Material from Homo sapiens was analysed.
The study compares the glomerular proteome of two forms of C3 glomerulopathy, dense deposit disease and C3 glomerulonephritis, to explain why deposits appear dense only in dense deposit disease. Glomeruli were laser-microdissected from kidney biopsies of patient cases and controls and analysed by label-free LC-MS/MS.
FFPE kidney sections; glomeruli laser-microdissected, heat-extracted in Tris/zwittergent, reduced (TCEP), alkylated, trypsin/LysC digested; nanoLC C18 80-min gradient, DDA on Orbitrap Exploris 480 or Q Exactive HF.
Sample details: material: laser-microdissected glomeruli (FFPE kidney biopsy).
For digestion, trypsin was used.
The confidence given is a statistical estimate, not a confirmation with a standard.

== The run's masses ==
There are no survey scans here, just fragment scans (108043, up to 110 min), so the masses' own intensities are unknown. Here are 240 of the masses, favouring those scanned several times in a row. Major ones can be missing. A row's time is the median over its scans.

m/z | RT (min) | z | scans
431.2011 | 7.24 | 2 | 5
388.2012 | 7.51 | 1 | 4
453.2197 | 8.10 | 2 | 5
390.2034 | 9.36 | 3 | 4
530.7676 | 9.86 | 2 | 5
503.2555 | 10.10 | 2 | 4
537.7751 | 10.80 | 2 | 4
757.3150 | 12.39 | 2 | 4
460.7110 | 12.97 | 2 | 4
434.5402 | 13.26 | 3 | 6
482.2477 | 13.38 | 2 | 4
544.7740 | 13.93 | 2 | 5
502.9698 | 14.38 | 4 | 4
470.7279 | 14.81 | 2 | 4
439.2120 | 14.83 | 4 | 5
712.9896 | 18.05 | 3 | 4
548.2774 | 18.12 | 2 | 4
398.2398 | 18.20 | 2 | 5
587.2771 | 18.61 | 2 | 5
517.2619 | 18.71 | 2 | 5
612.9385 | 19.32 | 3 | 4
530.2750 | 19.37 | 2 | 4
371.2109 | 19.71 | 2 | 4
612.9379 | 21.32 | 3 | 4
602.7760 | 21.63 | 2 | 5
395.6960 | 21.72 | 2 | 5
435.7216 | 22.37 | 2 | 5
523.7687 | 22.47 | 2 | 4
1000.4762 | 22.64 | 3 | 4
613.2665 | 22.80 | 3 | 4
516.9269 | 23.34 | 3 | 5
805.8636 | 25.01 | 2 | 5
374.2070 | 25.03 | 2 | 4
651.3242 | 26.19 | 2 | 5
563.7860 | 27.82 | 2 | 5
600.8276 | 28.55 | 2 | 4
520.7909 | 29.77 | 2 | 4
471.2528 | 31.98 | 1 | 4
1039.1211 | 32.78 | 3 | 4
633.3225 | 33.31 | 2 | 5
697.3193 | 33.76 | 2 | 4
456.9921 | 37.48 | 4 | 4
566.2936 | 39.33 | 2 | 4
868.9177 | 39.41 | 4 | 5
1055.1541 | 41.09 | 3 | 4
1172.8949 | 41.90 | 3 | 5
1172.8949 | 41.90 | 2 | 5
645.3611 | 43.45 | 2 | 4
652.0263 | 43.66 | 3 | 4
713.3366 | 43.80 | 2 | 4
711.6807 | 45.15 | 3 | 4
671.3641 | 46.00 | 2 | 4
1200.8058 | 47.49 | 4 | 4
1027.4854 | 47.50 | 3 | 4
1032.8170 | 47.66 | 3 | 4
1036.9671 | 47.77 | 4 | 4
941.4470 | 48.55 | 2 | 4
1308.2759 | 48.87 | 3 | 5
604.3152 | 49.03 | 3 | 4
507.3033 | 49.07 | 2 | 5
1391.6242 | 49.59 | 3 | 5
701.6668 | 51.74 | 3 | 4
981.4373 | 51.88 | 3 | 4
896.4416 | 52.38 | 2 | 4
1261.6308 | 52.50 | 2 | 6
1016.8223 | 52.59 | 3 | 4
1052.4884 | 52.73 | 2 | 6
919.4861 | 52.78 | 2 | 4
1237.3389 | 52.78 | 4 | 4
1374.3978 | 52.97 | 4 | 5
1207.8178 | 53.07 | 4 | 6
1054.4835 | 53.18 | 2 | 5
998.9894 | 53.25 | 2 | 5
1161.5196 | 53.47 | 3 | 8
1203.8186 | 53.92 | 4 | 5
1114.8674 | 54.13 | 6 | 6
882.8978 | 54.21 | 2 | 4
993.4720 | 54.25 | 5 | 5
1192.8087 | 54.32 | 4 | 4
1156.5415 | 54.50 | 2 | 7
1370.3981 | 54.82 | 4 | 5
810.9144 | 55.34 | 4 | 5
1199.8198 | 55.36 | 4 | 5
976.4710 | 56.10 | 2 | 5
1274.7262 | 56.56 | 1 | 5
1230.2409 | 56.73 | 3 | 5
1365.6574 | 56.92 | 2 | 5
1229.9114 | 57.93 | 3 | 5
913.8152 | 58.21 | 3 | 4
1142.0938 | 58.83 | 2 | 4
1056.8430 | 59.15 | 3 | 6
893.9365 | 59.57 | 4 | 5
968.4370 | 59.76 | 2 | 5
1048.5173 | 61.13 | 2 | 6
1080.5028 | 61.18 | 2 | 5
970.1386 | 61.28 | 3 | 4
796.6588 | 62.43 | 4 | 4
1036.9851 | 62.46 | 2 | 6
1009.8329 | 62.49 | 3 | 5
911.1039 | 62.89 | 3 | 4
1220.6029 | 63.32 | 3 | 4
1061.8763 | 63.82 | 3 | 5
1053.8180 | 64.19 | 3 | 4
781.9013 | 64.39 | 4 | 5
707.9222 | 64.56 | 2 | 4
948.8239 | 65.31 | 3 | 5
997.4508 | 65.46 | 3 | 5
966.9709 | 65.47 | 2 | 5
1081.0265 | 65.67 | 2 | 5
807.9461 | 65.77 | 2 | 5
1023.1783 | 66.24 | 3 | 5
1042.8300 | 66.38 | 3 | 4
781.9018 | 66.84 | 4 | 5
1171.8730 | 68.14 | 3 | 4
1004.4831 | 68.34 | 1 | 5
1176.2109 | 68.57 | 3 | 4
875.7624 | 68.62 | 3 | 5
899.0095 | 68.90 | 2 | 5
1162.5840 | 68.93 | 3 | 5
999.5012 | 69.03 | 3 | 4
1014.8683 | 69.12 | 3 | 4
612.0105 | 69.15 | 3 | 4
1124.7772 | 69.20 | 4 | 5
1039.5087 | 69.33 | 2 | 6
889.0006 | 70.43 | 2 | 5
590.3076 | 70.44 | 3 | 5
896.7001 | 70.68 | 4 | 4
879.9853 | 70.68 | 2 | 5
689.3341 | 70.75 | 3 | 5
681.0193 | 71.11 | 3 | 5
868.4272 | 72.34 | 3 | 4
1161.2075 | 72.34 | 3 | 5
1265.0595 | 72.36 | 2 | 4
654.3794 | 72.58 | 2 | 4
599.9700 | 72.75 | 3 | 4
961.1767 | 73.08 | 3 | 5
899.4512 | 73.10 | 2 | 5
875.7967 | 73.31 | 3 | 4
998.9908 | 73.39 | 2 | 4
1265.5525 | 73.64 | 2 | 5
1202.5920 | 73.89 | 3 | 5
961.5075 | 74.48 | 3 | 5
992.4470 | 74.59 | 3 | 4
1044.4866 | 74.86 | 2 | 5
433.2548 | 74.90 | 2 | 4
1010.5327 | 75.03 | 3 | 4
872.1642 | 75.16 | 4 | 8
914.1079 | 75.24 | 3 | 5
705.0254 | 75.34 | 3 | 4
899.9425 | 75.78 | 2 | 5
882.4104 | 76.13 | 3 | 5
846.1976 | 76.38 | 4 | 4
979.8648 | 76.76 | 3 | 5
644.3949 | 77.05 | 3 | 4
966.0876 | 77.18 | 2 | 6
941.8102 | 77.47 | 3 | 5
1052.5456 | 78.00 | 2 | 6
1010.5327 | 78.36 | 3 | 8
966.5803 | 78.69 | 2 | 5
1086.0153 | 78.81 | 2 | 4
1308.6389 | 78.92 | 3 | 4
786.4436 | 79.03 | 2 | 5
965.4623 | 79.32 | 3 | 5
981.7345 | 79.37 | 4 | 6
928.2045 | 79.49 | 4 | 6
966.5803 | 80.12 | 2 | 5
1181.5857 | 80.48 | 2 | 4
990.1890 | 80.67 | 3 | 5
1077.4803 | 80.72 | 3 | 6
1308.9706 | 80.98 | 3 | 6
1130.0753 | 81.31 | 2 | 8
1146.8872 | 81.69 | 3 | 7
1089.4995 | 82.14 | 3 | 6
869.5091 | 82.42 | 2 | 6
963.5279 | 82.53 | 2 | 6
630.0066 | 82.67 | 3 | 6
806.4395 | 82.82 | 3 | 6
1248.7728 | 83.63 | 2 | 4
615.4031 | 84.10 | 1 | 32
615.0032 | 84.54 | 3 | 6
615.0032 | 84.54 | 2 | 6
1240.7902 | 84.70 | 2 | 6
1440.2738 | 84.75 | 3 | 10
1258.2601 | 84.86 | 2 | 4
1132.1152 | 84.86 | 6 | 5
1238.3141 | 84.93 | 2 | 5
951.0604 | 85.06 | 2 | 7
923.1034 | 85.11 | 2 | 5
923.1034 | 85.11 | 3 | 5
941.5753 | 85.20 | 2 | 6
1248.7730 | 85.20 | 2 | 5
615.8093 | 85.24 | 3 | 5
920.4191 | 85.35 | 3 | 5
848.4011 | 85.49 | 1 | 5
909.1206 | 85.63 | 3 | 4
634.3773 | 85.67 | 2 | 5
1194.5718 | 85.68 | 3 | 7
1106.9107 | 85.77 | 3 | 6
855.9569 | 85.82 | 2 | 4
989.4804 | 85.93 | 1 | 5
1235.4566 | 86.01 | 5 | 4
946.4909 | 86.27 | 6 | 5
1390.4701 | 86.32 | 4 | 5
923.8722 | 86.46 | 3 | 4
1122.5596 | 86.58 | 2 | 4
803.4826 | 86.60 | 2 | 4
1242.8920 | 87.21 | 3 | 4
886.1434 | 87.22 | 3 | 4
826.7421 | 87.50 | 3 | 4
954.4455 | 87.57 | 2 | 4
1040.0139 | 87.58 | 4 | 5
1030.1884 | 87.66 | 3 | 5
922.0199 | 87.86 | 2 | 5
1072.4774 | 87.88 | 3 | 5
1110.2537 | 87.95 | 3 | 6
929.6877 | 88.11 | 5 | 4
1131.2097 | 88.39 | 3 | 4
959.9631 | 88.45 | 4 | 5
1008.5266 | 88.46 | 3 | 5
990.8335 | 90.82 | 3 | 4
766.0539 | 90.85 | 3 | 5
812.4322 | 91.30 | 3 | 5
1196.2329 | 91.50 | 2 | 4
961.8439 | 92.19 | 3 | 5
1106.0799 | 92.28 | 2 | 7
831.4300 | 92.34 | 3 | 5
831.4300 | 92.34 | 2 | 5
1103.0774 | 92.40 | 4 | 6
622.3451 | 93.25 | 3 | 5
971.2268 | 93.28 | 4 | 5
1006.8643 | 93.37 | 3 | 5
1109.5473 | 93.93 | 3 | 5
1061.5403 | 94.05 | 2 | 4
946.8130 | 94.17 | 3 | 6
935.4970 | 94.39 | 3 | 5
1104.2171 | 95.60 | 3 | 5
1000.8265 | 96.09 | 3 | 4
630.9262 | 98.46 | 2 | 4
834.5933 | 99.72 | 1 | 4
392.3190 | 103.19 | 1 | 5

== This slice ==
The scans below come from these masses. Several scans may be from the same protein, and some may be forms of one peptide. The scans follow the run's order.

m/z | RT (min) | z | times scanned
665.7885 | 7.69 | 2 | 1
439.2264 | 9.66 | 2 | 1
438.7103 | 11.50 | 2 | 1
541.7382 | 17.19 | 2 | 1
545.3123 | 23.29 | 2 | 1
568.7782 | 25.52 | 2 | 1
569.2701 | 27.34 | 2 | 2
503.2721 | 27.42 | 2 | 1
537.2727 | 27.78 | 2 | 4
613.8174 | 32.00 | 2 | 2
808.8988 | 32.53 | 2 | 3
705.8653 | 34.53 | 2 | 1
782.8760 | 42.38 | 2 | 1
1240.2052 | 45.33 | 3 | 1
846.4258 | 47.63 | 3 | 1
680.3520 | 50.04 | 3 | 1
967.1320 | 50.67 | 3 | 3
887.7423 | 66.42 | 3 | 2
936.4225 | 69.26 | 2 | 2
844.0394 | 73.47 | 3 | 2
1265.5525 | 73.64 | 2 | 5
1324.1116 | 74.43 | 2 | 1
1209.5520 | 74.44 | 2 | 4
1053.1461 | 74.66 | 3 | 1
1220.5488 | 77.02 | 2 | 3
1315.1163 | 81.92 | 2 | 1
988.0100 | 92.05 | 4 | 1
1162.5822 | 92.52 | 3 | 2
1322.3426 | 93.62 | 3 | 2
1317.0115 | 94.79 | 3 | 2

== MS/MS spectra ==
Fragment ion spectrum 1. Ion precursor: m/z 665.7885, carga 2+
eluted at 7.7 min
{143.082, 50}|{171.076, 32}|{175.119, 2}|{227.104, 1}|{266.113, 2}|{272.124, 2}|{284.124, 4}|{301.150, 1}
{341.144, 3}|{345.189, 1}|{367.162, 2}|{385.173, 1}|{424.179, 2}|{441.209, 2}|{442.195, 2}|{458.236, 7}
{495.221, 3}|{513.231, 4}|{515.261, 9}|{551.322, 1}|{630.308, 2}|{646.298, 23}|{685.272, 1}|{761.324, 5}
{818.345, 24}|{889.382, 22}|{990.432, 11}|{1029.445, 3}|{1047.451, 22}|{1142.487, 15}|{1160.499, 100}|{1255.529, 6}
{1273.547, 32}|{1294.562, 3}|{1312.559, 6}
Assigned peaks: 175.12: y1 +R | 345.19: y3 +P[Oxidation]G | 458.24: y4 +P[Oxidation] | 515.26: y5 +G | 646.30: y6 +M | 761.32: y7 +D | 818.35: y8 +G | 889.38: y9 +A | 990.43: y10 +T | 1047.45: y11 +G | 1160.50: y12 +P[Oxidation] | 1273.55: y13 +P[Oxidation] | 171.08: b2 +GP[Oxidation] | 284.12: b3 +P[Oxidation] | 341.14: b4 +G | 442.20: b5 +T | 513.23: b6 +A | 685.27: b8 +GD | 441.21: y4-NH3 | 1029.45: y11-H2O | 1142.49: y12-H2O | 1255.53: y13-H2O | 266.11: b3-H2O | 424.18: b5-H2O | 495.22: b6-H2O | 143.08: a2 | 227.10: int P[Oxidation]P[Oxidation] | 272.12: int P[Oxidation]GT | 385.17: int P[Oxidation]P[Oxidation]GT
First choice: GP[Oxidation]P[Oxidation]GTAGDMGP[Oxidation]P[Oxidation]GR
Chance of being right: 75%
Could also be: anything else - 25%

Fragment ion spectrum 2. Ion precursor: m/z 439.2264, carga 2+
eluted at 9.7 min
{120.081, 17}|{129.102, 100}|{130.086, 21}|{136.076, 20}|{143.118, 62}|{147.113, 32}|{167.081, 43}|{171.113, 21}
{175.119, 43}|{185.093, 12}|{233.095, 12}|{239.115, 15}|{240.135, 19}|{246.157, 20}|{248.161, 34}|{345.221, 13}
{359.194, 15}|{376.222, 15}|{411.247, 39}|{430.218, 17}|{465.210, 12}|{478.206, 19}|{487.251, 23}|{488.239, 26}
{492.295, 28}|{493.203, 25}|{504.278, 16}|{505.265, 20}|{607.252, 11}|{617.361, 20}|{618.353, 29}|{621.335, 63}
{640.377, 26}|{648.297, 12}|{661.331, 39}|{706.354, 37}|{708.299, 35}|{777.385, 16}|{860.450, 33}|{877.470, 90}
Assigned peaks: 147.11: y1 +K | 248.16: y2 +T | 505.27: y4 +QE | 618.35: y5 +I | 129.10: y1-H2O | 130.09: y1-NH3 | 359.19: y3-H2O | 487.25: y4-H2O | 488.24: y4-NH3 | 430.22: prec-H2O++
First choice: QMIQETK
Chance of being right: 95%

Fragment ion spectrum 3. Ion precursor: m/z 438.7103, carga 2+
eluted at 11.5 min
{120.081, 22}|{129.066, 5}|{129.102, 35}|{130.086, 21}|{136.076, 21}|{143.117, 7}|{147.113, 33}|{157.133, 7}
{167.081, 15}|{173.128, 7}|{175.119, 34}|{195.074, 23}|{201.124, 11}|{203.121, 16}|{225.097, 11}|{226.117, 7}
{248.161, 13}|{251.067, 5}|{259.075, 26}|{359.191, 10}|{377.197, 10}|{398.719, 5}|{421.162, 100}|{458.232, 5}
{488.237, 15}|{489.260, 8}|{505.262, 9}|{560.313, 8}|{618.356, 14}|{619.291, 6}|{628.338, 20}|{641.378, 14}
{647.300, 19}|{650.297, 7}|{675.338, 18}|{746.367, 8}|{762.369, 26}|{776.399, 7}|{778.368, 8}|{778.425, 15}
Relative to scan 2, this peptide measures about 1.03 Da lighter. Recurring here: scan 2's y1, y2 and y4.
Assigned peaks: 147.11: y1 +K | 248.16: y2 +T | 505.26: y4 +QE | 259.08: b2 +[Gln->pyro-Glu]-QM[Oxidation] | 129.10: y1-H2O | 130.09: y1-NH3 | 359.19: y3-H2O | 488.24: y4-NH3
First choice: [Gln->pyro-Glu]-QM[Oxidation]IQETK
Chance of being right: 99%

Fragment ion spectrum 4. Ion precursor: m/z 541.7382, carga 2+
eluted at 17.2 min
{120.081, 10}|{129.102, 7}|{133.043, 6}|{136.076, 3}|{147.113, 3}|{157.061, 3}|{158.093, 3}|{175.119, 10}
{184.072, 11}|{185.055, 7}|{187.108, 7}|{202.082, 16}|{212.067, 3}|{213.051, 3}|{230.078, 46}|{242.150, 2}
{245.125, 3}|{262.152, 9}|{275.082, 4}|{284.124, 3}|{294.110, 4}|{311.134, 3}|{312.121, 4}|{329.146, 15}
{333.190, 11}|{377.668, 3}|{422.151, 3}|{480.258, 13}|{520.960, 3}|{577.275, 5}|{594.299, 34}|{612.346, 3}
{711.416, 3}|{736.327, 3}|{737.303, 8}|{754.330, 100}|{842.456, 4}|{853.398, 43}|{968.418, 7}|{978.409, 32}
Assigned peaks: 175.12: y1 +R | 262.15: y2 +S | 333.19: y3 +A | 480.26: y4 +F | 594.30: y5 +N | 754.33: y6 +C[Carbamidomethyl] | 377.67: y6++ | 853.40: y7 +V | 968.42: y8 +D | 230.08: b2 +ND | 329.15: b3 +V | 158.09: y1-NH3 | 245.13: y2-NH3 | 577.28: y5-NH3 | 736.33: y6-H2O | 737.30: y6-NH3 | 212.07: b2-H2O | 213.05: b2-NH3 | 311.13: b3-H2O | 312.12: b3-NH3 | 202.08: a2 | 275.08: int C[Carbamidomethyl]N | 422.15: int C[Carbamidomethyl]NF | 120.08: immonium F | 133.04: immonium C(cam)
First choice: NDVC[Carbamidomethyl]NFASR
Chance of being right: 99%

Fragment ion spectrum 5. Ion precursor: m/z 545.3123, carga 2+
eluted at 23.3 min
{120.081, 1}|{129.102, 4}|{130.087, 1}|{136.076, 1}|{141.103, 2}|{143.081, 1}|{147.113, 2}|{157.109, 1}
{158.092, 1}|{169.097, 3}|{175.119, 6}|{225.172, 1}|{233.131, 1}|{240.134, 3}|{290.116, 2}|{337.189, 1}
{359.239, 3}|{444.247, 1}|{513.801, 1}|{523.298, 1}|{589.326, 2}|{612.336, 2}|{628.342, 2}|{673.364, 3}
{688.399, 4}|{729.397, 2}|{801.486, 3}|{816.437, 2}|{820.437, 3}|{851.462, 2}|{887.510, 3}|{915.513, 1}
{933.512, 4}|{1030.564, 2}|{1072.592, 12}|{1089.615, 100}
Assigned peaks: 175.12: y1 +R | 673.36: y7 | 337.19: y7++ | 820.44: y8 +F | 933.51: y9 +L | 729.40: b7 | 816.44: b8 +S | 915.51: b9 +V | 157.11: y1-H2O | 158.09: y1-NH3 | 887.51: a9 | 1089.62: prec | 120.08: immonium F
First choice: RLFPTGGSVR
Chance of being right: 90%

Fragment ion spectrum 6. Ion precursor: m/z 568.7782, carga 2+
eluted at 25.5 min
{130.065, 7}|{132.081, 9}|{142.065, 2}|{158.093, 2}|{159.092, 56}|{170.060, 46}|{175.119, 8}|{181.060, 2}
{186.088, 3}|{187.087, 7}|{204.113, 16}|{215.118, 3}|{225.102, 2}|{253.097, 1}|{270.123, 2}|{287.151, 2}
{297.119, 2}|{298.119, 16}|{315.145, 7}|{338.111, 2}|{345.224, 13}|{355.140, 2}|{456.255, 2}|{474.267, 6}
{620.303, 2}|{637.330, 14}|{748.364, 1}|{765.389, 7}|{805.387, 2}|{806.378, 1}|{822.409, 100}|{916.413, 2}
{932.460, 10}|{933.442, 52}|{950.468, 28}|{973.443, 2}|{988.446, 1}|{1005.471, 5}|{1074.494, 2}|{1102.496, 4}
Assigned peaks: 175.12: y1 +R | 345.22: y3 +GL | 474.27: y4 +E | 637.33: y5 +Y | 765.39: y6 +Q | 822.41: y7 +G | 950.47: y8 +Q | 315.15: b2 +WQ | 158.09: y1-NH3 | 456.26: y4-H2O | 620.30: y5-NH3 | 748.36: y6-NH3 | 805.39: y7-NH3 | 932.46: y8-H2O | 933.44: y8-NH3 | 298.12: b2-NH3 | 355.14: b3-NH3 | 287.15: a2 | 186.09: int QG | 159.09: immonium W
First choice: WQGQYEGLR
Chance of being right: 99%

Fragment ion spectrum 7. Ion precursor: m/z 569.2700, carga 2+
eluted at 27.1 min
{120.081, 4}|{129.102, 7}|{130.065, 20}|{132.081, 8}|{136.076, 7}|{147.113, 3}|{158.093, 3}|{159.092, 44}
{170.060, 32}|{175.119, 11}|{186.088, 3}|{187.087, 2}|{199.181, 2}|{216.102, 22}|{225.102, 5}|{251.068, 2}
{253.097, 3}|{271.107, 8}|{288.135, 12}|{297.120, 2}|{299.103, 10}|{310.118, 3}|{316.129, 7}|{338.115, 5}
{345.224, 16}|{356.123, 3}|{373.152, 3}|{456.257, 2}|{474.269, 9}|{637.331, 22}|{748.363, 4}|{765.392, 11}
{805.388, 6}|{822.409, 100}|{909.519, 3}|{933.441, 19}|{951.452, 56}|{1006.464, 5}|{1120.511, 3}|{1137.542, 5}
Against scan 6, the neutral mass is about 0.98 Da heavier. The peaks in common include scan 6's y1, y3, y4, y5, y6 and y7. Moved by the same mass: scan 6's b2 to 316.13, y8 to 951.45.
Assigned peaks: 175.12: y1 +R | 345.22: y3 +GL | 474.27: y4 +E | 637.33: y5 +Y | 765.39: y6 +Q | 822.41: y7 +G | 951.45: y8 +Q[Deamidated] | 316.13: b2 +WQ[Deamidated] | 373.15: b3 +G | 158.09: y1-NH3 | 456.26: y4-H2O | 748.36: y6-NH3 | 805.39: y7-NH3 | 933.44: y8-H2O | 299.10: b2-NH3 | 356.12: b3-NH3 | 288.14: a2 | 186.09: int GQ | 136.08: immonium Y | 159.09: immonium W
First choice: WQ[Deamidated]GQYEGLR
Chance of being right: 99%

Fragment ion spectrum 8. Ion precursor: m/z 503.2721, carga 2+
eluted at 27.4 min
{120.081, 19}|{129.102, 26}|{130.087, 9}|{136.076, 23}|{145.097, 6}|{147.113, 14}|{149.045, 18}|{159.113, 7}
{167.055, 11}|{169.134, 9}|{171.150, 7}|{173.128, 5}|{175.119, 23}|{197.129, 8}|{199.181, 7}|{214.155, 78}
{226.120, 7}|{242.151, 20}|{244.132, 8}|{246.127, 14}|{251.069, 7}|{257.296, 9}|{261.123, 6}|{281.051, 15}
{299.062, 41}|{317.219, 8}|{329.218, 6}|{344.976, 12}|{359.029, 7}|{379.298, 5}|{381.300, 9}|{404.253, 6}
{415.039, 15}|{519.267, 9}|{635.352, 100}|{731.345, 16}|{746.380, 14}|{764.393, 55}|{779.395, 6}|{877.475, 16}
Assigned peaks: 175.12: y1 +R | 635.35: y5 | 764.39: y6 +E | 877.48: y7 +L | 242.15: b2 +[Carbamidomethyl]-AL | 746.38: y6-H2O | 214.16: a2 | 261.12: int PY | 136.08: immonium Y
First choice: [Carbamidomethyl]-ALEPYISR
Chance of being right: 80%
Could also be: anything else - 20%

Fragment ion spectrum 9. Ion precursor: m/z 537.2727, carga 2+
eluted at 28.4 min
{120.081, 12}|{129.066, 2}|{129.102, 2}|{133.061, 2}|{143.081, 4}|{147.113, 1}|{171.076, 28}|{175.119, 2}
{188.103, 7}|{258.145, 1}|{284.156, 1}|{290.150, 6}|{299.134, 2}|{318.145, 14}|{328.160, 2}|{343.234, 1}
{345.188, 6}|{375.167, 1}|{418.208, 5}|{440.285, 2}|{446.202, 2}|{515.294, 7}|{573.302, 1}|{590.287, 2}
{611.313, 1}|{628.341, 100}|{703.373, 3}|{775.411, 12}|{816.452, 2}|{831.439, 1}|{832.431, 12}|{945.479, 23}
Assigned peaks: 175.12: y1 +R | 345.19: y3 +P[Oxidation]G | 515.29: y5 +GL | 628.34: y6 +P[Oxidation] | 775.41: y7 +F | 832.43: y8 +G | 945.48: y9 +P[Oxidation] | 129.07: b2 +GA | 299.13: b4 +P[Oxidation]G | 446.20: b5 +F | 328.16: y3-NH3 | 611.31: y6-NH3 | 418.21: a5 | 143.08: int P[Oxidation]G-CO | 171.08: int P[Oxidation]G | 318.15: int P[Oxidation]GF | 375.17: int GFP[Oxidation]G | 120.08: immonium F
First choice: GAP[Oxidation]GFP[Oxidation]GLP[Oxidation]GR
Chance of being right: 75%
Could also be: anything else - 25%

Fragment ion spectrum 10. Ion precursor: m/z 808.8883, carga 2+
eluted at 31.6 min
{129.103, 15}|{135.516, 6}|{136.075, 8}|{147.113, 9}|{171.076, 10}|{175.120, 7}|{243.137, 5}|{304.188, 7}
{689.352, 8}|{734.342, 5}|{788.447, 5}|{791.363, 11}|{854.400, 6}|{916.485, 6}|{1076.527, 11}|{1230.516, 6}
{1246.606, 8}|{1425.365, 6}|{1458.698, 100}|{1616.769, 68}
Assigned peaks: 175.12: y1 +R | 689.35: y6 | 916.49: y8 +QV | 1076.53: y9 +C[Carbamidomethyl] | 1246.61: y11 +GL | 1458.70: y13 +PD | 1616.77: prec
First choice: ASPDGLC[Carbamidomethyl]QVSLQQ[Deamidated]GR
Chance of being right: 40%
Could also be: ASPDGLC[Carbamidomethyl]QVSLQ[Deamidated]QGR - 40%; anything else - 20%
Positional isomers that this scan does not fully resolve.

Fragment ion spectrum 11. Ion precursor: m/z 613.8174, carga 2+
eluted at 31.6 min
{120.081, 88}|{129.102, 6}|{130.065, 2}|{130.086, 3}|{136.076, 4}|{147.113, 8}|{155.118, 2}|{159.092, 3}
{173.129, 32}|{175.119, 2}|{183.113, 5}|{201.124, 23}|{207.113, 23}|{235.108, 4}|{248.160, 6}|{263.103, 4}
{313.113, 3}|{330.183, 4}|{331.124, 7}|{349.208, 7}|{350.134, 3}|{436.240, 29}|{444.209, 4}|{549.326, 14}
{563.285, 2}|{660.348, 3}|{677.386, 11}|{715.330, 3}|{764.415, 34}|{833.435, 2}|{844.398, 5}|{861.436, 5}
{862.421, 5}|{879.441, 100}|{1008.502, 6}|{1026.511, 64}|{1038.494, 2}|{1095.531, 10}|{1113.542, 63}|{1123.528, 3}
Assigned peaks: 147.11: y1 +K | 248.16: y2 +T | 349.21: y3 +T | 436.24: y4 +S | 549.33: y5 +I | 677.39: y6 +Q | 764.42: y7 +S | 879.44: y8 +D | 1026.51: y9 +F | 1113.54: y10 +S | 201.12: b2 +IS | 129.10: y1-H2O | 130.09: y1-NH3 | 861.44: y8-H2O | 862.42: y8-NH3 | 1008.50: y9-H2O | 1095.53: y10-H2O | 183.11: b2-H2O | 330.18: b3-H2O | 173.13: a2 | 207.11: int SF-CO | 235.11: int SF | 263.10: int FD | 313.11: int DSQ-H2O | 331.12: int DSQ | 350.13: int SFD | 444.21: int DSQI | 120.08: immonium F
First choice: ISFDSQISTTK
Chance of being right: 99%

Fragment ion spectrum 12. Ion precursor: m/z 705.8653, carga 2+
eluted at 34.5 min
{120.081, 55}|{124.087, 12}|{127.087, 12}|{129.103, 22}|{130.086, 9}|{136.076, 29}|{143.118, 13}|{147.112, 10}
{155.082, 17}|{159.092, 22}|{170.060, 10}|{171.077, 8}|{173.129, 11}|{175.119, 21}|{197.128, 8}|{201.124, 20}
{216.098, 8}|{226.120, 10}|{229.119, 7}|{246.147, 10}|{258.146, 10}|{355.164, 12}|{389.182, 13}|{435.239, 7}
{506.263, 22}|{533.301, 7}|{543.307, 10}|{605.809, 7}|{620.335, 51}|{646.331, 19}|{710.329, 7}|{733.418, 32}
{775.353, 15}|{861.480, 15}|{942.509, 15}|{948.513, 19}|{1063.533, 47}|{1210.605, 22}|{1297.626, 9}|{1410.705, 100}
Relative to scan 11, this peptide measures about 184.10 Da heavier. Shared peaks include that scan's b2. Moved by the same mass: that scan's y3 to 533.30 (y4 here), y4 to 620.34 (y5 here), y5 to 733.42 (y6 here), y6 to 861.48 (y7 here), y7 to 948.51 (y8 here).
Assigned peaks: 175.12: y1 +R | 533.30: y4 +TTK[Formyl] | 620.34: y5 +S | 733.42: y6 +I | 861.48: y7 +Q | 948.51: y8 +S | 1063.53: y9 +D | 1210.61: y10 +F | 605.81: y10++ | 1297.63: y11 +S | 201.12: b2 +IS | 173.13: a2 | 216.10: int SQ | 258.15: int TK[Formyl] | 120.08: immonium F
First choice: ISFDSQISTTK[Formyl]R
Chance of being right: 85%
Could also be: anything else - 15%

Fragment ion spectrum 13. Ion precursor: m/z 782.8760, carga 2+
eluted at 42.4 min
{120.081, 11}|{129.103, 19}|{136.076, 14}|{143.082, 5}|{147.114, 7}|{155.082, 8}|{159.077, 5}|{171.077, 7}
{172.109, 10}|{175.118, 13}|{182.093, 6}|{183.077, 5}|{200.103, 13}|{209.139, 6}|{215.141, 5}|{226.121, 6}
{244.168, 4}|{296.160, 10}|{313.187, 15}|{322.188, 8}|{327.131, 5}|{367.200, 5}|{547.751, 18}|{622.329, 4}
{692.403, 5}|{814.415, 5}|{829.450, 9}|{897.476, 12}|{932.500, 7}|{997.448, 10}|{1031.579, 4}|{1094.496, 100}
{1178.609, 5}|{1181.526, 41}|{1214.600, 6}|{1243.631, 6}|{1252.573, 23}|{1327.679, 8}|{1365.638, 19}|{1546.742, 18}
Assigned peaks: 175.12: y1 +R | 322.19: y2 +F | 997.45: y8 | 1094.50: y9 +P | 547.75: y9++ | 1181.53: y10 +S | 1252.57: y11 +A | 1365.64: y12 +L | 200.10: b2 +QA | 313.19: b3 +L | 182.09: b2-H2O | 183.08: b2-NH3 | 296.16: b3-NH3 | 367.20: b4-NH3 | 172.11: a2 | 155.08: int PG | 159.08: int AS | 120.08: immonium F
First choice: QALASPGSC[Carbamidomethyl]LEEFR
Chance of being right: 99%

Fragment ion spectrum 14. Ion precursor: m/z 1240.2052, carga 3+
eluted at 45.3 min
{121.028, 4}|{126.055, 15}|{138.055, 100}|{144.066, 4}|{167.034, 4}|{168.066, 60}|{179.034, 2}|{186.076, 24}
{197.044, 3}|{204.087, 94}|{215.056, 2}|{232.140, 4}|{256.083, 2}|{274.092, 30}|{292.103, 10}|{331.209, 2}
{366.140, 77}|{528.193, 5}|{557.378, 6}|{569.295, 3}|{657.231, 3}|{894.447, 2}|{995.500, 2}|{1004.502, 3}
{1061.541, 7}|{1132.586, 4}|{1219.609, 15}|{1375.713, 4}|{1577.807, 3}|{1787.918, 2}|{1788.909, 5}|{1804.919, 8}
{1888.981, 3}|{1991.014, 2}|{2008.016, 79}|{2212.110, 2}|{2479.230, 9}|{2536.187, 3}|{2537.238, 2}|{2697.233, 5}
Assigned peaks: 232.14: y2 +GR | 331.21: y3 +V | 557.38: y5 +LL | 1004.50: y9 | 1061.54: y10 +G | 1132.59: y11 +A | 1219.61: y12 +S | 1375.71: y14 +GV | 1577.81: y16 +TT | 569.30: b6-NH3 | 138.06: oxonium HexNAc fragment | 144.07: oxonium HexNAc fragment | 168.07: oxonium HexNAc-2H2O | 186.08: oxonium HexNAc-H2O | 204.09: oxonium HexNAc | 274.09: oxonium NeuAc-H2O | 292.10: oxonium NeuAc | 366.14: oxonium HexHexNAc | 528.19: oxonium Hex2HexNAc | 657.23: oxonium HexHexNAcNeuAc | 1804.92: Y0 | 2008.02: Y1 | 2697.23: Y5
First choice: LN[Glycan:HexNAc4Hex5NeuAc1]TTGVSAGC[Carbamidomethyl]TADLLVGR
Chance of being right: 90%

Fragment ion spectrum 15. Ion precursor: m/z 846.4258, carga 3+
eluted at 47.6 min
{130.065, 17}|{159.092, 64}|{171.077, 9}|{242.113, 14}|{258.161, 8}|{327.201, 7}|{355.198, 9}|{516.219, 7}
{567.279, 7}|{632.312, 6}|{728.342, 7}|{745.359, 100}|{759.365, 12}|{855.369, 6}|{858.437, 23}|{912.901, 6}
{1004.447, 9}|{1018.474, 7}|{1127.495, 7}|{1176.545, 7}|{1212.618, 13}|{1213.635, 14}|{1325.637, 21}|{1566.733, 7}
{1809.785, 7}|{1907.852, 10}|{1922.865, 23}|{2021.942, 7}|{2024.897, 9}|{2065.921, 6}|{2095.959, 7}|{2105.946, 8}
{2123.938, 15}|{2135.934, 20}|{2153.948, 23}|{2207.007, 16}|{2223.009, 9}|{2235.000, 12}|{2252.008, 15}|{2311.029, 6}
Assigned peaks: 632.31: y6 | 745.36: y7 +P[Oxidation] | 858.44: y8 +I | 1212.62: y12 | 759.37: b8 | 1325.64: b14 | 1566.73: b17 +P[Oxidation]GA | 728.34: y7-NH3 | 242.11: int P[Oxidation]GA | 355.20: int LP[Oxidation]GA | 567.28: int P[Oxidation]GP[Oxidation]P[Oxidation]GL
First choice: GPTGIEGFP[Oxidation]GP[Oxidation]P[Oxidation]GLP[Oxidation]GAIIP[Oxidation]GQTGNR
Chance of being right: 30%
Could also be: GP[Oxidation]TGIEGFP[Oxidation]GPP[Oxidation]GLP[Oxidation]GAIIP[Oxidation]GQTGNR - 5%; anything else - 65%
Positional isomers that this scan does not fully resolve.

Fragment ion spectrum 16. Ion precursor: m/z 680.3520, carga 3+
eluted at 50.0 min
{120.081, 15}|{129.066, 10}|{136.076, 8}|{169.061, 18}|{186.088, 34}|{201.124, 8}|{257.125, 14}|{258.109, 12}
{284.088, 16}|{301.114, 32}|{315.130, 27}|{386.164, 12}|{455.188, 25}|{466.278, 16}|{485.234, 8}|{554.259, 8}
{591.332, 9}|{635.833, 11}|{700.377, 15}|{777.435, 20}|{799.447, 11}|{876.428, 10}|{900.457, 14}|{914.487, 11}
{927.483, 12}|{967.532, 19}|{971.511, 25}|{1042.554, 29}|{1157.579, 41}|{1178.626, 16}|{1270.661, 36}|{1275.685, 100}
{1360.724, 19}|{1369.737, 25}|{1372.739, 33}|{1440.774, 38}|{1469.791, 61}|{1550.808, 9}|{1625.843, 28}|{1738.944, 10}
Assigned peaks: 591.33: y5 | 777.44: y7 +SV | 914.49: y8 +H | 971.51: y9 +G | 1042.55: y10 +A | 1157.58: y11 +D | 1270.66: y12 +L | 635.83: y12++ | 1369.74: y13 +V | 1440.77: y14 +A | 1625.84: y16 +GQ | 1738.94: y17 +L | 927.48: y18++ +D | 186.09: b2 +GQ | 301.11: b3 +D | 1550.81: y15-H2O | 169.06: b2-NH3 | 284.09: b3-NH3 | 129.07: int AG | 257.13: int GQA
First choice: GQDLGQAVLDAGHSVSTLE[Methyl]K
Chance of being right: 65%
Could also be: GQDLGQAVLDAGHSVSTLEK[Methyl] - 20%; anything else - 15%
Positional isomers that this scan does not fully resolve.

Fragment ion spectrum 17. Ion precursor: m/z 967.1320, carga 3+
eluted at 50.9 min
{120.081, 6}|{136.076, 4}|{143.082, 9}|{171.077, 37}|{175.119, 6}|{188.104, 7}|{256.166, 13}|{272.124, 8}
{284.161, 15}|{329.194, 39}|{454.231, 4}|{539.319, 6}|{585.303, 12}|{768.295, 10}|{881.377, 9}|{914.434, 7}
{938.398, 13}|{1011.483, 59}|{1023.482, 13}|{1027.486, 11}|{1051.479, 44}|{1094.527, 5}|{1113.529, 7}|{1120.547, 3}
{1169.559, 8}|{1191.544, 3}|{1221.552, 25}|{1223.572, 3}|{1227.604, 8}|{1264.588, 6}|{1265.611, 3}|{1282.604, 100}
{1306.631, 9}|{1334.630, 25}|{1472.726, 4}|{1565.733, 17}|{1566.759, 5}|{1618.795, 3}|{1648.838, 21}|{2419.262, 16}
Assigned peaks: 175.12: y1 +R | 329.19: y3 +GP | 914.43: y9 | 1011.48: y10 +P | 1169.56: y12 +GT | 1282.60: y13 +P[Oxidation] | 768.30: b8 | 881.38: b9 +I | 938.40: b10 +G | 1051.48: b11 +L | 1221.55: b13 +P[Oxidation]G | 1334.63: b14 +L | 1094.53: y11-H2O | 1264.59: y13-H2O | 1023.48: a11 | 143.08: int P[Oxidation]G-CO | 171.08: int P[Oxidation]G | 272.12: int P[Oxidation]GT | 284.16: int GLP[Oxidation] | 454.23: int P[Oxidation]GLP[Oxidation]G
First choice: GNSGEHGEIGLP[Oxidation]GLP[Oxidation]GLP[Oxidation]GTPGNEGLDGPR
Chance of being right: 40%
Could also be: anything else - 60%

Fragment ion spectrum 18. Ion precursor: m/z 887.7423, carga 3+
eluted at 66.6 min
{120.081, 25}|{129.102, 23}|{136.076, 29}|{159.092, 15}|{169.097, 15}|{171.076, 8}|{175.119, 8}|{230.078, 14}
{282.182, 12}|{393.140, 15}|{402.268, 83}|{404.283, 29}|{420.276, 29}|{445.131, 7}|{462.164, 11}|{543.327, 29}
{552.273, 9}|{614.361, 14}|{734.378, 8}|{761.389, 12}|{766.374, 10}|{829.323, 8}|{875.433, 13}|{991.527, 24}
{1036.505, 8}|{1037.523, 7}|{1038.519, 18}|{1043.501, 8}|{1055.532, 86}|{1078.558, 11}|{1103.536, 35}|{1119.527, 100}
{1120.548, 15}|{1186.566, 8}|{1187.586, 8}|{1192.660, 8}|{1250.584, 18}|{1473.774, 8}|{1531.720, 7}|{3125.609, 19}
Assigned peaks: 175.12: y1 +R | 543.33: y5 | 614.36: y6 +A | 761.39: y7 +M[Oxidation] | 875.43: y8 +N | 1103.54: y10 +PM | 552.27: y10++ | 1250.58: y11 +M[Oxidation] | 1531.72: y14 +PAL | 766.37: y14++ | 230.08: b2 +ND | 393.14: b3 +Y | 829.32: b6 +SYW | 734.38: y14-CH4SO++ | 462.16: b4-H2O | 282.18: int PAL | 136.08: immonium Y | 159.09: immonium W
First choice: NDYSYWLSTPALM[Oxidation]PMNM[Oxidation]APITGR
Chance of being right: 95%

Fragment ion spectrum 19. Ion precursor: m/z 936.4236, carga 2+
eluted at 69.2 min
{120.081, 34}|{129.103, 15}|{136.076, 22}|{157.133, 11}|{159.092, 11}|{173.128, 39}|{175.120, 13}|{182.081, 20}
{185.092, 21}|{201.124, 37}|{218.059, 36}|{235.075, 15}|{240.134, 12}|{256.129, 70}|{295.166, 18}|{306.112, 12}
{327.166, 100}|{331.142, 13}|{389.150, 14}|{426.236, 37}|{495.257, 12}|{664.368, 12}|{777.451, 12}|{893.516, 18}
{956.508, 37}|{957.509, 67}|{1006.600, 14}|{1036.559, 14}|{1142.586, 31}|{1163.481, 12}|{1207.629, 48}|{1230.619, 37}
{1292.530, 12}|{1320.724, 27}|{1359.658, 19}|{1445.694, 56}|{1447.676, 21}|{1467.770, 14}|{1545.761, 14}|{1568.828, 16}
Assigned peaks: 182.08: y1 +Y | 295.17: y2 +L | 218.06: b2 +GC[Carbamidomethyl] | 331.14: b3 +I | 1163.48: b10 | 1292.53: b11 +E | 136.08: immonium Y
First choice: GC[Carbamidomethyl]IEMDTLNEEVVSLY
Chance of being right: 85%
Could also be: anything else - 15%

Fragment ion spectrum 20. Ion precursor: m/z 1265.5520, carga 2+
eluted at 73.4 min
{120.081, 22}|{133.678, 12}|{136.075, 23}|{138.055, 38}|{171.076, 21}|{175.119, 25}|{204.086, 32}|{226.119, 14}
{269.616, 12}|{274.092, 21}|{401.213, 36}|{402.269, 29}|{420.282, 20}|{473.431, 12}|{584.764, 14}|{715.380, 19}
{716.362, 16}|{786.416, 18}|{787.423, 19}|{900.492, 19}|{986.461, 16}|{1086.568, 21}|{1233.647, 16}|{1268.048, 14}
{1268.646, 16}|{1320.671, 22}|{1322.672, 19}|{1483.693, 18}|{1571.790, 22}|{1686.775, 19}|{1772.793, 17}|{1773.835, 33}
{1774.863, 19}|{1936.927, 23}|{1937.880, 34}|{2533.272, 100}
Assigned peaks: 175.12: y1 +R | 401.21: y3 +PE | 716.36: y6 +SLN[Deamidated] | 900.49: y8 +LA | 1086.57: y9 +W | 1233.65: y10 +F | 1320.67: y11 +S | 1483.69: y12 +Y | 120.08: immonium F | 136.08: immonium Y
First choice: GTC[Carbamidomethyl]NYYSNSYSFWLASLN[Deamidated]PER
Chance of being right: 40%
Could also be: anything else - 60%

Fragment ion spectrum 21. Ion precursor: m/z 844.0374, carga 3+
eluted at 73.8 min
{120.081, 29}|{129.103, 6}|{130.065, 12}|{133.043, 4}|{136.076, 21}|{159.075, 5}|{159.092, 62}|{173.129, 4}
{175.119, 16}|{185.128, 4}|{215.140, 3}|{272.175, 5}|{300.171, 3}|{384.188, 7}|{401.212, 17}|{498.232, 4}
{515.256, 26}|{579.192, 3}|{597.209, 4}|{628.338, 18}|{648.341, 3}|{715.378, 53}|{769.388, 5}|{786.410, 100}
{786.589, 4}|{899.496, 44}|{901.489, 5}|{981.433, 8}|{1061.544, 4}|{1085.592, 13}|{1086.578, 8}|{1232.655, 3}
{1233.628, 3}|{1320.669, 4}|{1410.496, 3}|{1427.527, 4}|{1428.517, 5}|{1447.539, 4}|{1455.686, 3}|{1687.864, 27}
Assigned peaks: 175.12: y1 +R | 401.21: y3 +PE | 515.26: y4 +N | 628.34: y5 +L | 715.38: y6 +S | 786.41: y7 +A | 899.50: y8 +L | 1085.59: y9 +W | 1232.66: y10 +F | 159.08: b2 +GT | 597.21: b5 +C[Carbamidomethyl]N[Deamidated]Y | 384.19: y3-NH3 | 498.23: y4-NH3 | 769.39: y7-NH3 | 579.19: b5-H2O | 1427.53: b12-H2O | 1428.52: b12-NH3 | 185.13: int LA | 272.18: int WL-CO | 300.17: int WL | 120.08: immonium F | 133.04: immonium C(cam) | 136.08: immonium Y | 159.09: immonium W
First choice: GTC[Carbamidomethyl]N[Deamidated]YYSNSYSFWLASLNPER
Chance of being right: 20%
Could also be: GTC[Carbamidomethyl]NYYSN[Deamidated]SYSFWLASLNPER - 15%; anything else - 65%
Positional isomers that this scan does not fully resolve.

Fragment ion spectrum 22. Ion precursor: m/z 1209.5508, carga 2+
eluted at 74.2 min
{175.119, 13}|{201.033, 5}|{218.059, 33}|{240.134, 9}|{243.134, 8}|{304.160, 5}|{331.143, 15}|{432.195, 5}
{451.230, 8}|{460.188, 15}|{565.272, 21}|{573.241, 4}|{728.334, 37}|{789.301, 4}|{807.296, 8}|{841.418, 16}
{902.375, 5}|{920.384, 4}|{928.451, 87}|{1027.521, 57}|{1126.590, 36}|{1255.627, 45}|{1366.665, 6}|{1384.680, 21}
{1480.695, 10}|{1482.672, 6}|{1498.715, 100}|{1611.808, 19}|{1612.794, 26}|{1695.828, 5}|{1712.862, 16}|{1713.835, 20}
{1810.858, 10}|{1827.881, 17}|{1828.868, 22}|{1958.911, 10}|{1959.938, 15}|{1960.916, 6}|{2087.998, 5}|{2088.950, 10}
Compared with scan 19, this peptide measures about 546.25 Da heavier. The peaks in common include that scan's b2 and b3. Shifted by that mass: that scan's y1 to 728.33 (y5 here), y2 to 841.42 (y6 here).
Assigned peaks: 175.12: y1 +R | 304.16: y2 +E | 451.23: y3 +F | 565.27: y4 +N | 728.33: y5 +Y | 841.42: y6 +L | 928.45: y7 +S | 1027.52: y8 +V | 1126.59: y9 +V | 1255.63: y10 +E | 1384.68: y11 +E | 1498.72: y12 +N | 1611.81: y13 +L | 1712.86: y14 +T | 1827.88: y15 +D | 1958.91: y16 +M | 218.06: b2 +GC[Carbamidomethyl] | 331.14: b3 +I | 460.19: b4 +E | 807.30: b7 +MDT | 920.38: b8 +L | 1366.67: y11-H2O | 1480.70: y12-H2O | 1695.83: y14-NH3 | 1810.86: y15-NH3 | 789.30: b7-H2O | 902.38: b8-H2O | 243.13: int IE
First choice: GC[Carbamidomethyl]IEMDTLNEEVVSLYNFER
Chance of being right: 99%

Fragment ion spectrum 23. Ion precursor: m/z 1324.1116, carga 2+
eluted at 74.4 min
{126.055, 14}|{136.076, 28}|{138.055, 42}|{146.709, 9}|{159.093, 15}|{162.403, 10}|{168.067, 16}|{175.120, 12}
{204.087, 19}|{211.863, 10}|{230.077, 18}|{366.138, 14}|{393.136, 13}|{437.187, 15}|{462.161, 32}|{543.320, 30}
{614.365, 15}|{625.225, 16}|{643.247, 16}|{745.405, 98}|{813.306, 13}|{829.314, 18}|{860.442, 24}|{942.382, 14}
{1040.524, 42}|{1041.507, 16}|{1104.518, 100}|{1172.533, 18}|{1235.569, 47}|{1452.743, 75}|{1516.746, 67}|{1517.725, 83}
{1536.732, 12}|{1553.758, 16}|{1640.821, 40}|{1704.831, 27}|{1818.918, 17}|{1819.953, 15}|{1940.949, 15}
Assigned peaks: 175.12: y1 +R | 543.32: y5 | 614.37: y6 +A | 745.41: y7 +M | 860.44: y8 +N[Deamidated] | 1235.57: y11 +M[Oxidation]PM | 1516.75: y14 +PAL | 1704.83: y16 +ST | 230.08: b2 +ND | 393.14: b3 +Y | 643.25: b5 +SY | 829.31: b6 +W | 942.38: b7 +L | 1452.74: y14-CH4SO | 1640.82: y16-CH4SO | 462.16: b4-H2O | 625.23: b5-H2O | 437.19: int SYW | 136.08: immonium Y | 159.09: immonium W
First choice: NDYSYWLSTPALM[Oxidation]PMN[Deamidated]MAPITGR isolated at M+1
Chance of being right: 90%

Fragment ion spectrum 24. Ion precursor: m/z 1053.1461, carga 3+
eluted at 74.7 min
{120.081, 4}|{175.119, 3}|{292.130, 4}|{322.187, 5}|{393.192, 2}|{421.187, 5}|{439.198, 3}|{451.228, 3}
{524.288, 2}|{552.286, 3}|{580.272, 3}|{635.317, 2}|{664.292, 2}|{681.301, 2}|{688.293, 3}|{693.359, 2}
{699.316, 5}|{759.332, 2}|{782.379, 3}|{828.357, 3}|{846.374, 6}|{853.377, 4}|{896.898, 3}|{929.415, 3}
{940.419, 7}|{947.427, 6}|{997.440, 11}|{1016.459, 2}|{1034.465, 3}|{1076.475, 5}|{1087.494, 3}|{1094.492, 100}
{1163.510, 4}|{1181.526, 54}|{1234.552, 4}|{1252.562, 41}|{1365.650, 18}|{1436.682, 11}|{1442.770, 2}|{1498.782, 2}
Against scan 13, the neutral mass is about 1592.68 Da heavier. The peaks in common include scan 13's y1, y2, y8, y9, y10, y11 and y12.
Assigned peaks: 175.12: y1 +R | 322.19: y2 +F | 451.23: y3 +E | 580.27: y4 +E | 693.36: y5 +L | 940.42: y7 +SC[Carbamidomethyl] | 997.44: y8 +G | 1094.49: y9 +P | 1181.53: y10 +S | 1252.56: y11 +A | 1365.65: y12 +L | 1436.68: y13 +A | 292.13: b3 +GFS | 439.20: b4 +F | 552.29: b5 +I | 699.32: b6 +M[Oxidation] | 947.43: b8 +FT | 1034.47: b9 +S | 1076.48: y9-H2O | 1163.51: y10-H2O | 1234.55: y11-H2O | 421.19: b4-H2O | 635.32: b6-CH4SO | 681.30: b6-H2O | 929.42: b8-H2O | 1016.46: b9-H2O | 1087.49: b10-H2O | 524.29: a5 | 120.08: immonium F
First choice: GFSFIM[Oxidation]FTSAGSEGTGQALASPGSC[Carbamidomethyl]LEEFR
Chance of being right: 99%

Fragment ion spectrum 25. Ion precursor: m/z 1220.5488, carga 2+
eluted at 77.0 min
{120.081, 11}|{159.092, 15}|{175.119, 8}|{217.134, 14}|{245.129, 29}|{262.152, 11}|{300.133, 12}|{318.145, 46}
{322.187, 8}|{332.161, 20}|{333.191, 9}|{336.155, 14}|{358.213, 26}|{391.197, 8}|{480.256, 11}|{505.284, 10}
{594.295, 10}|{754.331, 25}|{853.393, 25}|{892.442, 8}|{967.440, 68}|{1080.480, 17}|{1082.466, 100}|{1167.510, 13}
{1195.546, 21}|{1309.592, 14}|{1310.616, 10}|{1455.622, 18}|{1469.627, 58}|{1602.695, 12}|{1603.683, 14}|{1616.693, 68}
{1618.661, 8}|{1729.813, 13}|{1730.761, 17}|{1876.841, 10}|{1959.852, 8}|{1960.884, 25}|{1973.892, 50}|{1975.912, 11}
Against scan 4, the neutral mass is about 1357.62 Da heavier. Recurring here: scan 4's y1, y2, y3, y4, y5, y6 and y7.
Assigned peaks: 175.12: y1 +R | 262.15: y2 +S | 333.19: y3 +A | 480.26: y4 +F | 594.30: y5 +N | 754.33: y6 +C[Carbamidomethyl] | 853.39: y7 +V | 1082.47: y9 +ND | 1455.62: y12 +C[Carbamidomethyl]NV | 1602.70: y13 +F | 1959.85: y16 +PFL | 245.13: y2-NH3 | 332.16: b3-H2O | 358.21: int PFL | 505.28: int PFLF | 120.08: immonium F
First choice: FTTMPFLFC[Carbamidomethyl]NVNDVC[Carbamidomethyl]NFASR
Chance of being right: 98%

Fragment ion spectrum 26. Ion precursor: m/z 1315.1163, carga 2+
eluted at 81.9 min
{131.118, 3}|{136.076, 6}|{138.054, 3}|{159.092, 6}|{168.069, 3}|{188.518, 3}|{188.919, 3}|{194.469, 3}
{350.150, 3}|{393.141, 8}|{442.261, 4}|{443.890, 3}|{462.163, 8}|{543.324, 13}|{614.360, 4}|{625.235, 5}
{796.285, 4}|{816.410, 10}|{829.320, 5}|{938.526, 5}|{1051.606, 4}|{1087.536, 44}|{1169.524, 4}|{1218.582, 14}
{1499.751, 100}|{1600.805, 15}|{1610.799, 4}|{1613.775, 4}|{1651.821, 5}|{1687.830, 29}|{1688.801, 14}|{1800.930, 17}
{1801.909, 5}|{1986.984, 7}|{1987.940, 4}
Relative to scan 18, this peptide measures about 31.99 Da lighter. Recurring here: that scan's b3, b6, y5 and y6. Moved by the same mass: that scan's y11 to 1218.58, y14 to 1499.75.
Assigned peaks: 543.32: y5 | 614.36: y6 +A | 1087.54: y10 | 1218.58: y11 +M | 1499.75: y14 +PAL | 1600.81: y15 +T | 1687.83: y16 +S | 1800.93: y17 +L | 1986.98: y18 +W | 393.14: b3 +NDY | 829.32: b6 +SYW | 462.16: b4-H2O | 625.24: b5-H2O | 350.15: int YW | 136.08: immonium Y | 159.09: immonium W
First choice: NDYSYWLSTPALMPMNMAPITGR
Chance of being right: 90%

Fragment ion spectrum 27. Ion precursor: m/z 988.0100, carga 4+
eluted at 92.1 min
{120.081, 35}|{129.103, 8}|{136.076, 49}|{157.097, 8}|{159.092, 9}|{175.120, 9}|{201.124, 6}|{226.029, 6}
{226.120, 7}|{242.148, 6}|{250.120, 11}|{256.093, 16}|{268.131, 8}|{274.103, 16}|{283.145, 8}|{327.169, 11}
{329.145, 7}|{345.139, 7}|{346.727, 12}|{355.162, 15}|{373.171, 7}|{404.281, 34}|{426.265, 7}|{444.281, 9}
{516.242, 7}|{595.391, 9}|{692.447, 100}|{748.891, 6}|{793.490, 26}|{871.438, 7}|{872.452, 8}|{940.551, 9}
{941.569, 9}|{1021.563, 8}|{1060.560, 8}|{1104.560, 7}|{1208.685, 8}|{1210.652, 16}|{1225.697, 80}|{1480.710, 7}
Assigned peaks: 175.12: y1 +R | 595.39: y5 | 692.45: y6 +P | 346.73: y6++ | 793.49: y7 +T | 940.55: y8 +F | 1225.70: y11 +PST | 274.10: b3 +GDT | 373.17: b4 +V | 1208.69: y11-NH3 | 256.09: b3-H2O | 355.16: b4-H2O | 129.10: int VG-CO | 157.10: int VG | 201.12: int TV | 226.12: int APG | 120.08: immonium F | 136.08: immonium Y
First choice: GDTVAPGAEGLLNLRPDDFVFYVGGYPSTFTPPPLLR
Chance of being right: 60%
Could also be: anything else - 40%

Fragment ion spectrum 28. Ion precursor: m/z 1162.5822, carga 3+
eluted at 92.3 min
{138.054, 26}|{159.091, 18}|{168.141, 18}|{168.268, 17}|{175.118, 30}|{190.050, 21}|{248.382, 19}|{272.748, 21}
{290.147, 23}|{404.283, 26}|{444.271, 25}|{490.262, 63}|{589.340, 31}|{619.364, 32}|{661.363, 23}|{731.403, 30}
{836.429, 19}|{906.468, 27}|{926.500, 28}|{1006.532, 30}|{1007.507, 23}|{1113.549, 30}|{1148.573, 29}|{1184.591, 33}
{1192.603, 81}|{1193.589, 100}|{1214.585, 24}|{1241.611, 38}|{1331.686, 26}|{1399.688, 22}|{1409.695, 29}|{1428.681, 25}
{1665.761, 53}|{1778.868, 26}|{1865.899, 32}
Assigned peaks: 175.12: y1 +R | 290.15: y2 +D | 490.26: y4 +SL | 589.34: y5 +V | 731.40: y7 +AA | 1006.53: y9 +QF | 1192.60: y11 +GE | 1113.55: b9 | 1184.59: b10 +A | 1241.61: b11 +G | 1409.70: b13 +PA | 159.09: immonium W
First choice: VHWVYQ[Deamidated]LGEAGPAVLSIDEDIGEQFAAVSLDR
Chance of being right: 65%
Could also be: anything else - 35%

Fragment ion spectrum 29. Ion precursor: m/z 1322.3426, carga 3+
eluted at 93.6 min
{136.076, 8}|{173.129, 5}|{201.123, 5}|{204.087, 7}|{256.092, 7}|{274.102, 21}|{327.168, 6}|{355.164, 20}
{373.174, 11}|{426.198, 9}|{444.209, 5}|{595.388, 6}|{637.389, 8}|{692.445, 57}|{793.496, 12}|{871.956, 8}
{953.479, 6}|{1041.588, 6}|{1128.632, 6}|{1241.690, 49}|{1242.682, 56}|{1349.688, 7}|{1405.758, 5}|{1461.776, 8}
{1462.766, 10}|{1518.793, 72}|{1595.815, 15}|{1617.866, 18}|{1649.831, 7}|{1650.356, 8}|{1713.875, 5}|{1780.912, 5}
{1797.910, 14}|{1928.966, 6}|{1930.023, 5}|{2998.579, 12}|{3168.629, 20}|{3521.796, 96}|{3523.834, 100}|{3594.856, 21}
Assigned peaks: 595.39: y5 | 692.45: y6 +P | 793.50: y7 +T | 1041.59: y9 +TF | 1128.63: y10 +S | 1241.69: y11 +P[Oxidation] | 1461.78: y13 +GY | 1518.79: y14 +G | 1617.87: y15 +V | 1780.91: y16 +Y | 3521.80: y32 | 274.10: b3 +GDT | 373.17: b4 +V | 444.21: b5 +A | 256.09: b3-H2O | 355.16: b4-H2O | 426.20: b5-H2O | 173.13: int TV-CO | 201.12: int TV | 136.08: immonium Y
First choice: GDTVAPGAEGLLNLRPDDFVFYVGGYP[Oxidation]STFTPPPLLR
Chance of being right: 40%
Could also be: anything else - 60%

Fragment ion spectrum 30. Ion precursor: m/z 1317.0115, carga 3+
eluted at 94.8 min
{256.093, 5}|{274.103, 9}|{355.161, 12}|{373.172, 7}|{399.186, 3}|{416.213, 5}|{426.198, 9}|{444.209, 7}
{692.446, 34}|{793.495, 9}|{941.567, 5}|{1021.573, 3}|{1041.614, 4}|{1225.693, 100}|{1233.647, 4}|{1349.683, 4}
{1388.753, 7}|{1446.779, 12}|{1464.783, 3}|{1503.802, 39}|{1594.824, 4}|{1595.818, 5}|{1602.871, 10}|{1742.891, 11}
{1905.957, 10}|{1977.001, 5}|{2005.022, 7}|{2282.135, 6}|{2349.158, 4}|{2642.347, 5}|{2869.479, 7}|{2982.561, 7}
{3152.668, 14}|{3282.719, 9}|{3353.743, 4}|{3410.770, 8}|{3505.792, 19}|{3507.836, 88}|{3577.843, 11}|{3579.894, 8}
Assigned peaks: 692.45: y6 | 793.50: y7 +T | 1041.61: y9 +TF | 1225.69: y11 +PS | 1388.75: y12 +Y | 3505.79: y32 | 274.10: b3 +GDT | 373.17: b4 +V | 444.21: b5 +A | 1464.78: b15 | 256.09: b3-H2O | 355.16: b4-H2O | 426.20: b5-H2O | 1446.78: b15-H2O | 416.21: a5
First choice: GDTVAPGAEGLLNLRPDDFVFYVGGYPSTFTPPPLLR
Chance of being right: 90%

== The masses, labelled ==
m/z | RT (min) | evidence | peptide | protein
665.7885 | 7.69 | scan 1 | GP[Oxidation]P[Oxidation]GTAGDMGP[Oxidation]P[Oxidation]GR (uncertain) | COL4A3, if the peptide is right
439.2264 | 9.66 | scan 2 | QMIQETK | LAMA5
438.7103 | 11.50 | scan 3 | [Gln->pyro-Glu]-QM[Oxidation]IQETK | LAMA5
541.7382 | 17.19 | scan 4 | NDVC[Carbamidomethyl]NFASR | COL4A3
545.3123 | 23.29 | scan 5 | RLFPTGGSVR | LAMA5
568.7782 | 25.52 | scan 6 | WQGQYEGLR | LAMA5
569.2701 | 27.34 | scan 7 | WQ[Deamidated]GQYEGLR | LAMA5
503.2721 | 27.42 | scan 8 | [Carbamidomethyl]-ALEPYISR (uncertain) | COL4A3, if the peptide is right
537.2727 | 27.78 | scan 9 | GAP[Oxidation]GFP[Oxidation]GLP[Oxidation]GR (uncertain) | COL4A3, if the peptide is right
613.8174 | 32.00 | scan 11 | ISFDSQISTTK | LAMA5
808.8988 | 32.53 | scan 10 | ASPDGLC[Carbamidomethyl]QVSLQQ[Deamidated]GR (site uncertain) | LAMA5
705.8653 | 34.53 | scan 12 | ISFDSQISTTK[Formyl]R | LAMA5
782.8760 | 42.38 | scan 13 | QALASPGSC[Carbamidomethyl]LEEFR | COL4A3 (or a close relative)
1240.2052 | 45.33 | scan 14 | LN[Glycan:HexNAc4Hex5NeuAc1]TTGVSAGC[Carbamidomethyl]TADLLVGR | LAMA5
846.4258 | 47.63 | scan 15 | GPTGIEGFP[Oxidation]GP[Oxidation]P[Oxidation]GLP[Oxidation]GAIIP[Oxidation]GQTGNR (only a guess) | COL4A3, if the peptide is right
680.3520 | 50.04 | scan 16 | GQDLGQAVLDAGHSVSTLE[Methyl]K (site uncertain) | LAMA5
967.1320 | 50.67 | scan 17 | GNSGEHGEIGLP[Oxidation]GLP[Oxidation]GLP[Oxidation]GTPGNEGLDGPR (only a guess) | COL4A3, if the peptide is right
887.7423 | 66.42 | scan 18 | NDYSYWLSTPALM[Oxidation]PMNM[Oxidation]APITGR | COL4A3
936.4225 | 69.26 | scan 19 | GC[Carbamidomethyl]IEMDTLNEEVVSLY | LAMA5
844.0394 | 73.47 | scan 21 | GTC[Carbamidomethyl]N[Deamidated]YYSNSYSFWLASLNPER (only a guess) | COL4A3, if the peptide is right
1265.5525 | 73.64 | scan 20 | GTC[Carbamidomethyl]NYYSNSYSFWLASLN[Deamidated]PER (only a guess) | COL4A3, if the peptide is right
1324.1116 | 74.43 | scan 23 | NDYSYWLSTPALM[Oxidation]PMN[Deamidated]MAPITGR isolated at M+1 | COL4A3
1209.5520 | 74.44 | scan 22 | GC[Carbamidomethyl]IEMDTLNEEVVSLYNFER | LAMA5
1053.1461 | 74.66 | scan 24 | GFSFIM[Oxidation]FTSAGSEGTGQALASPGSC[Carbamidomethyl]LEEFR | COL4A3
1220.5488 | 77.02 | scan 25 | FTTMPFLFC[Carbamidomethyl]NVNDVC[Carbamidomethyl]NFASR | COL4A3
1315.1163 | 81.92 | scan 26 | NDYSYWLSTPALMPMNMAPITGR | COL4A3
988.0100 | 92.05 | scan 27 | GDTVAPGAEGLLNLRPDDFVFYVGGYPSTFTPPPLLR (uncertain) | LAMA5, if the peptide is right
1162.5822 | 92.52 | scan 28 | VHWVYQ[Deamidated]LGEAGPAVLSIDEDIGEQFAAVSLDR (uncertain) | LAMA5, if the peptide is right
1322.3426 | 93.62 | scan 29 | GDTVAPGAEGLLNLRPDDFVFYVGGYP[Oxidation]STFTPPPLLR (only a guess) | LAMA5, if the peptide is right
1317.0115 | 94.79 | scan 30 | GDTVAPGAEGLLNLRPDDFVFYVGGYPSTFTPPPLLR | LAMA5

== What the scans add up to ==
- Scans 2, 3, 5, 6, 7, 10, 11, 12, 14, 16, 19, 22 and 30: 11 peptides of Laminin subunit alpha-5 (LAMA5, O15230). These scans cover residues 2660-2688, 2849-2892, 2898-2917, 2954-2965, 3079-3088, 3106-3123 and 3166-3180 of its 3695 residues. Scans 27, 28 and 29 may belong here too.
- Scans 4, 13, 18, 23, 24, 25 and 26: 5 peptides of Collagen alpha-3(IV) chain (COL4A3, Q01955). These scans cover residues 1497-1539 and 1580-1609 of its 1670 residues. 1 of the peptides could also come from a close relative. Scans 1, 8, 9, 15, 17, 20 and 21 may belong here too.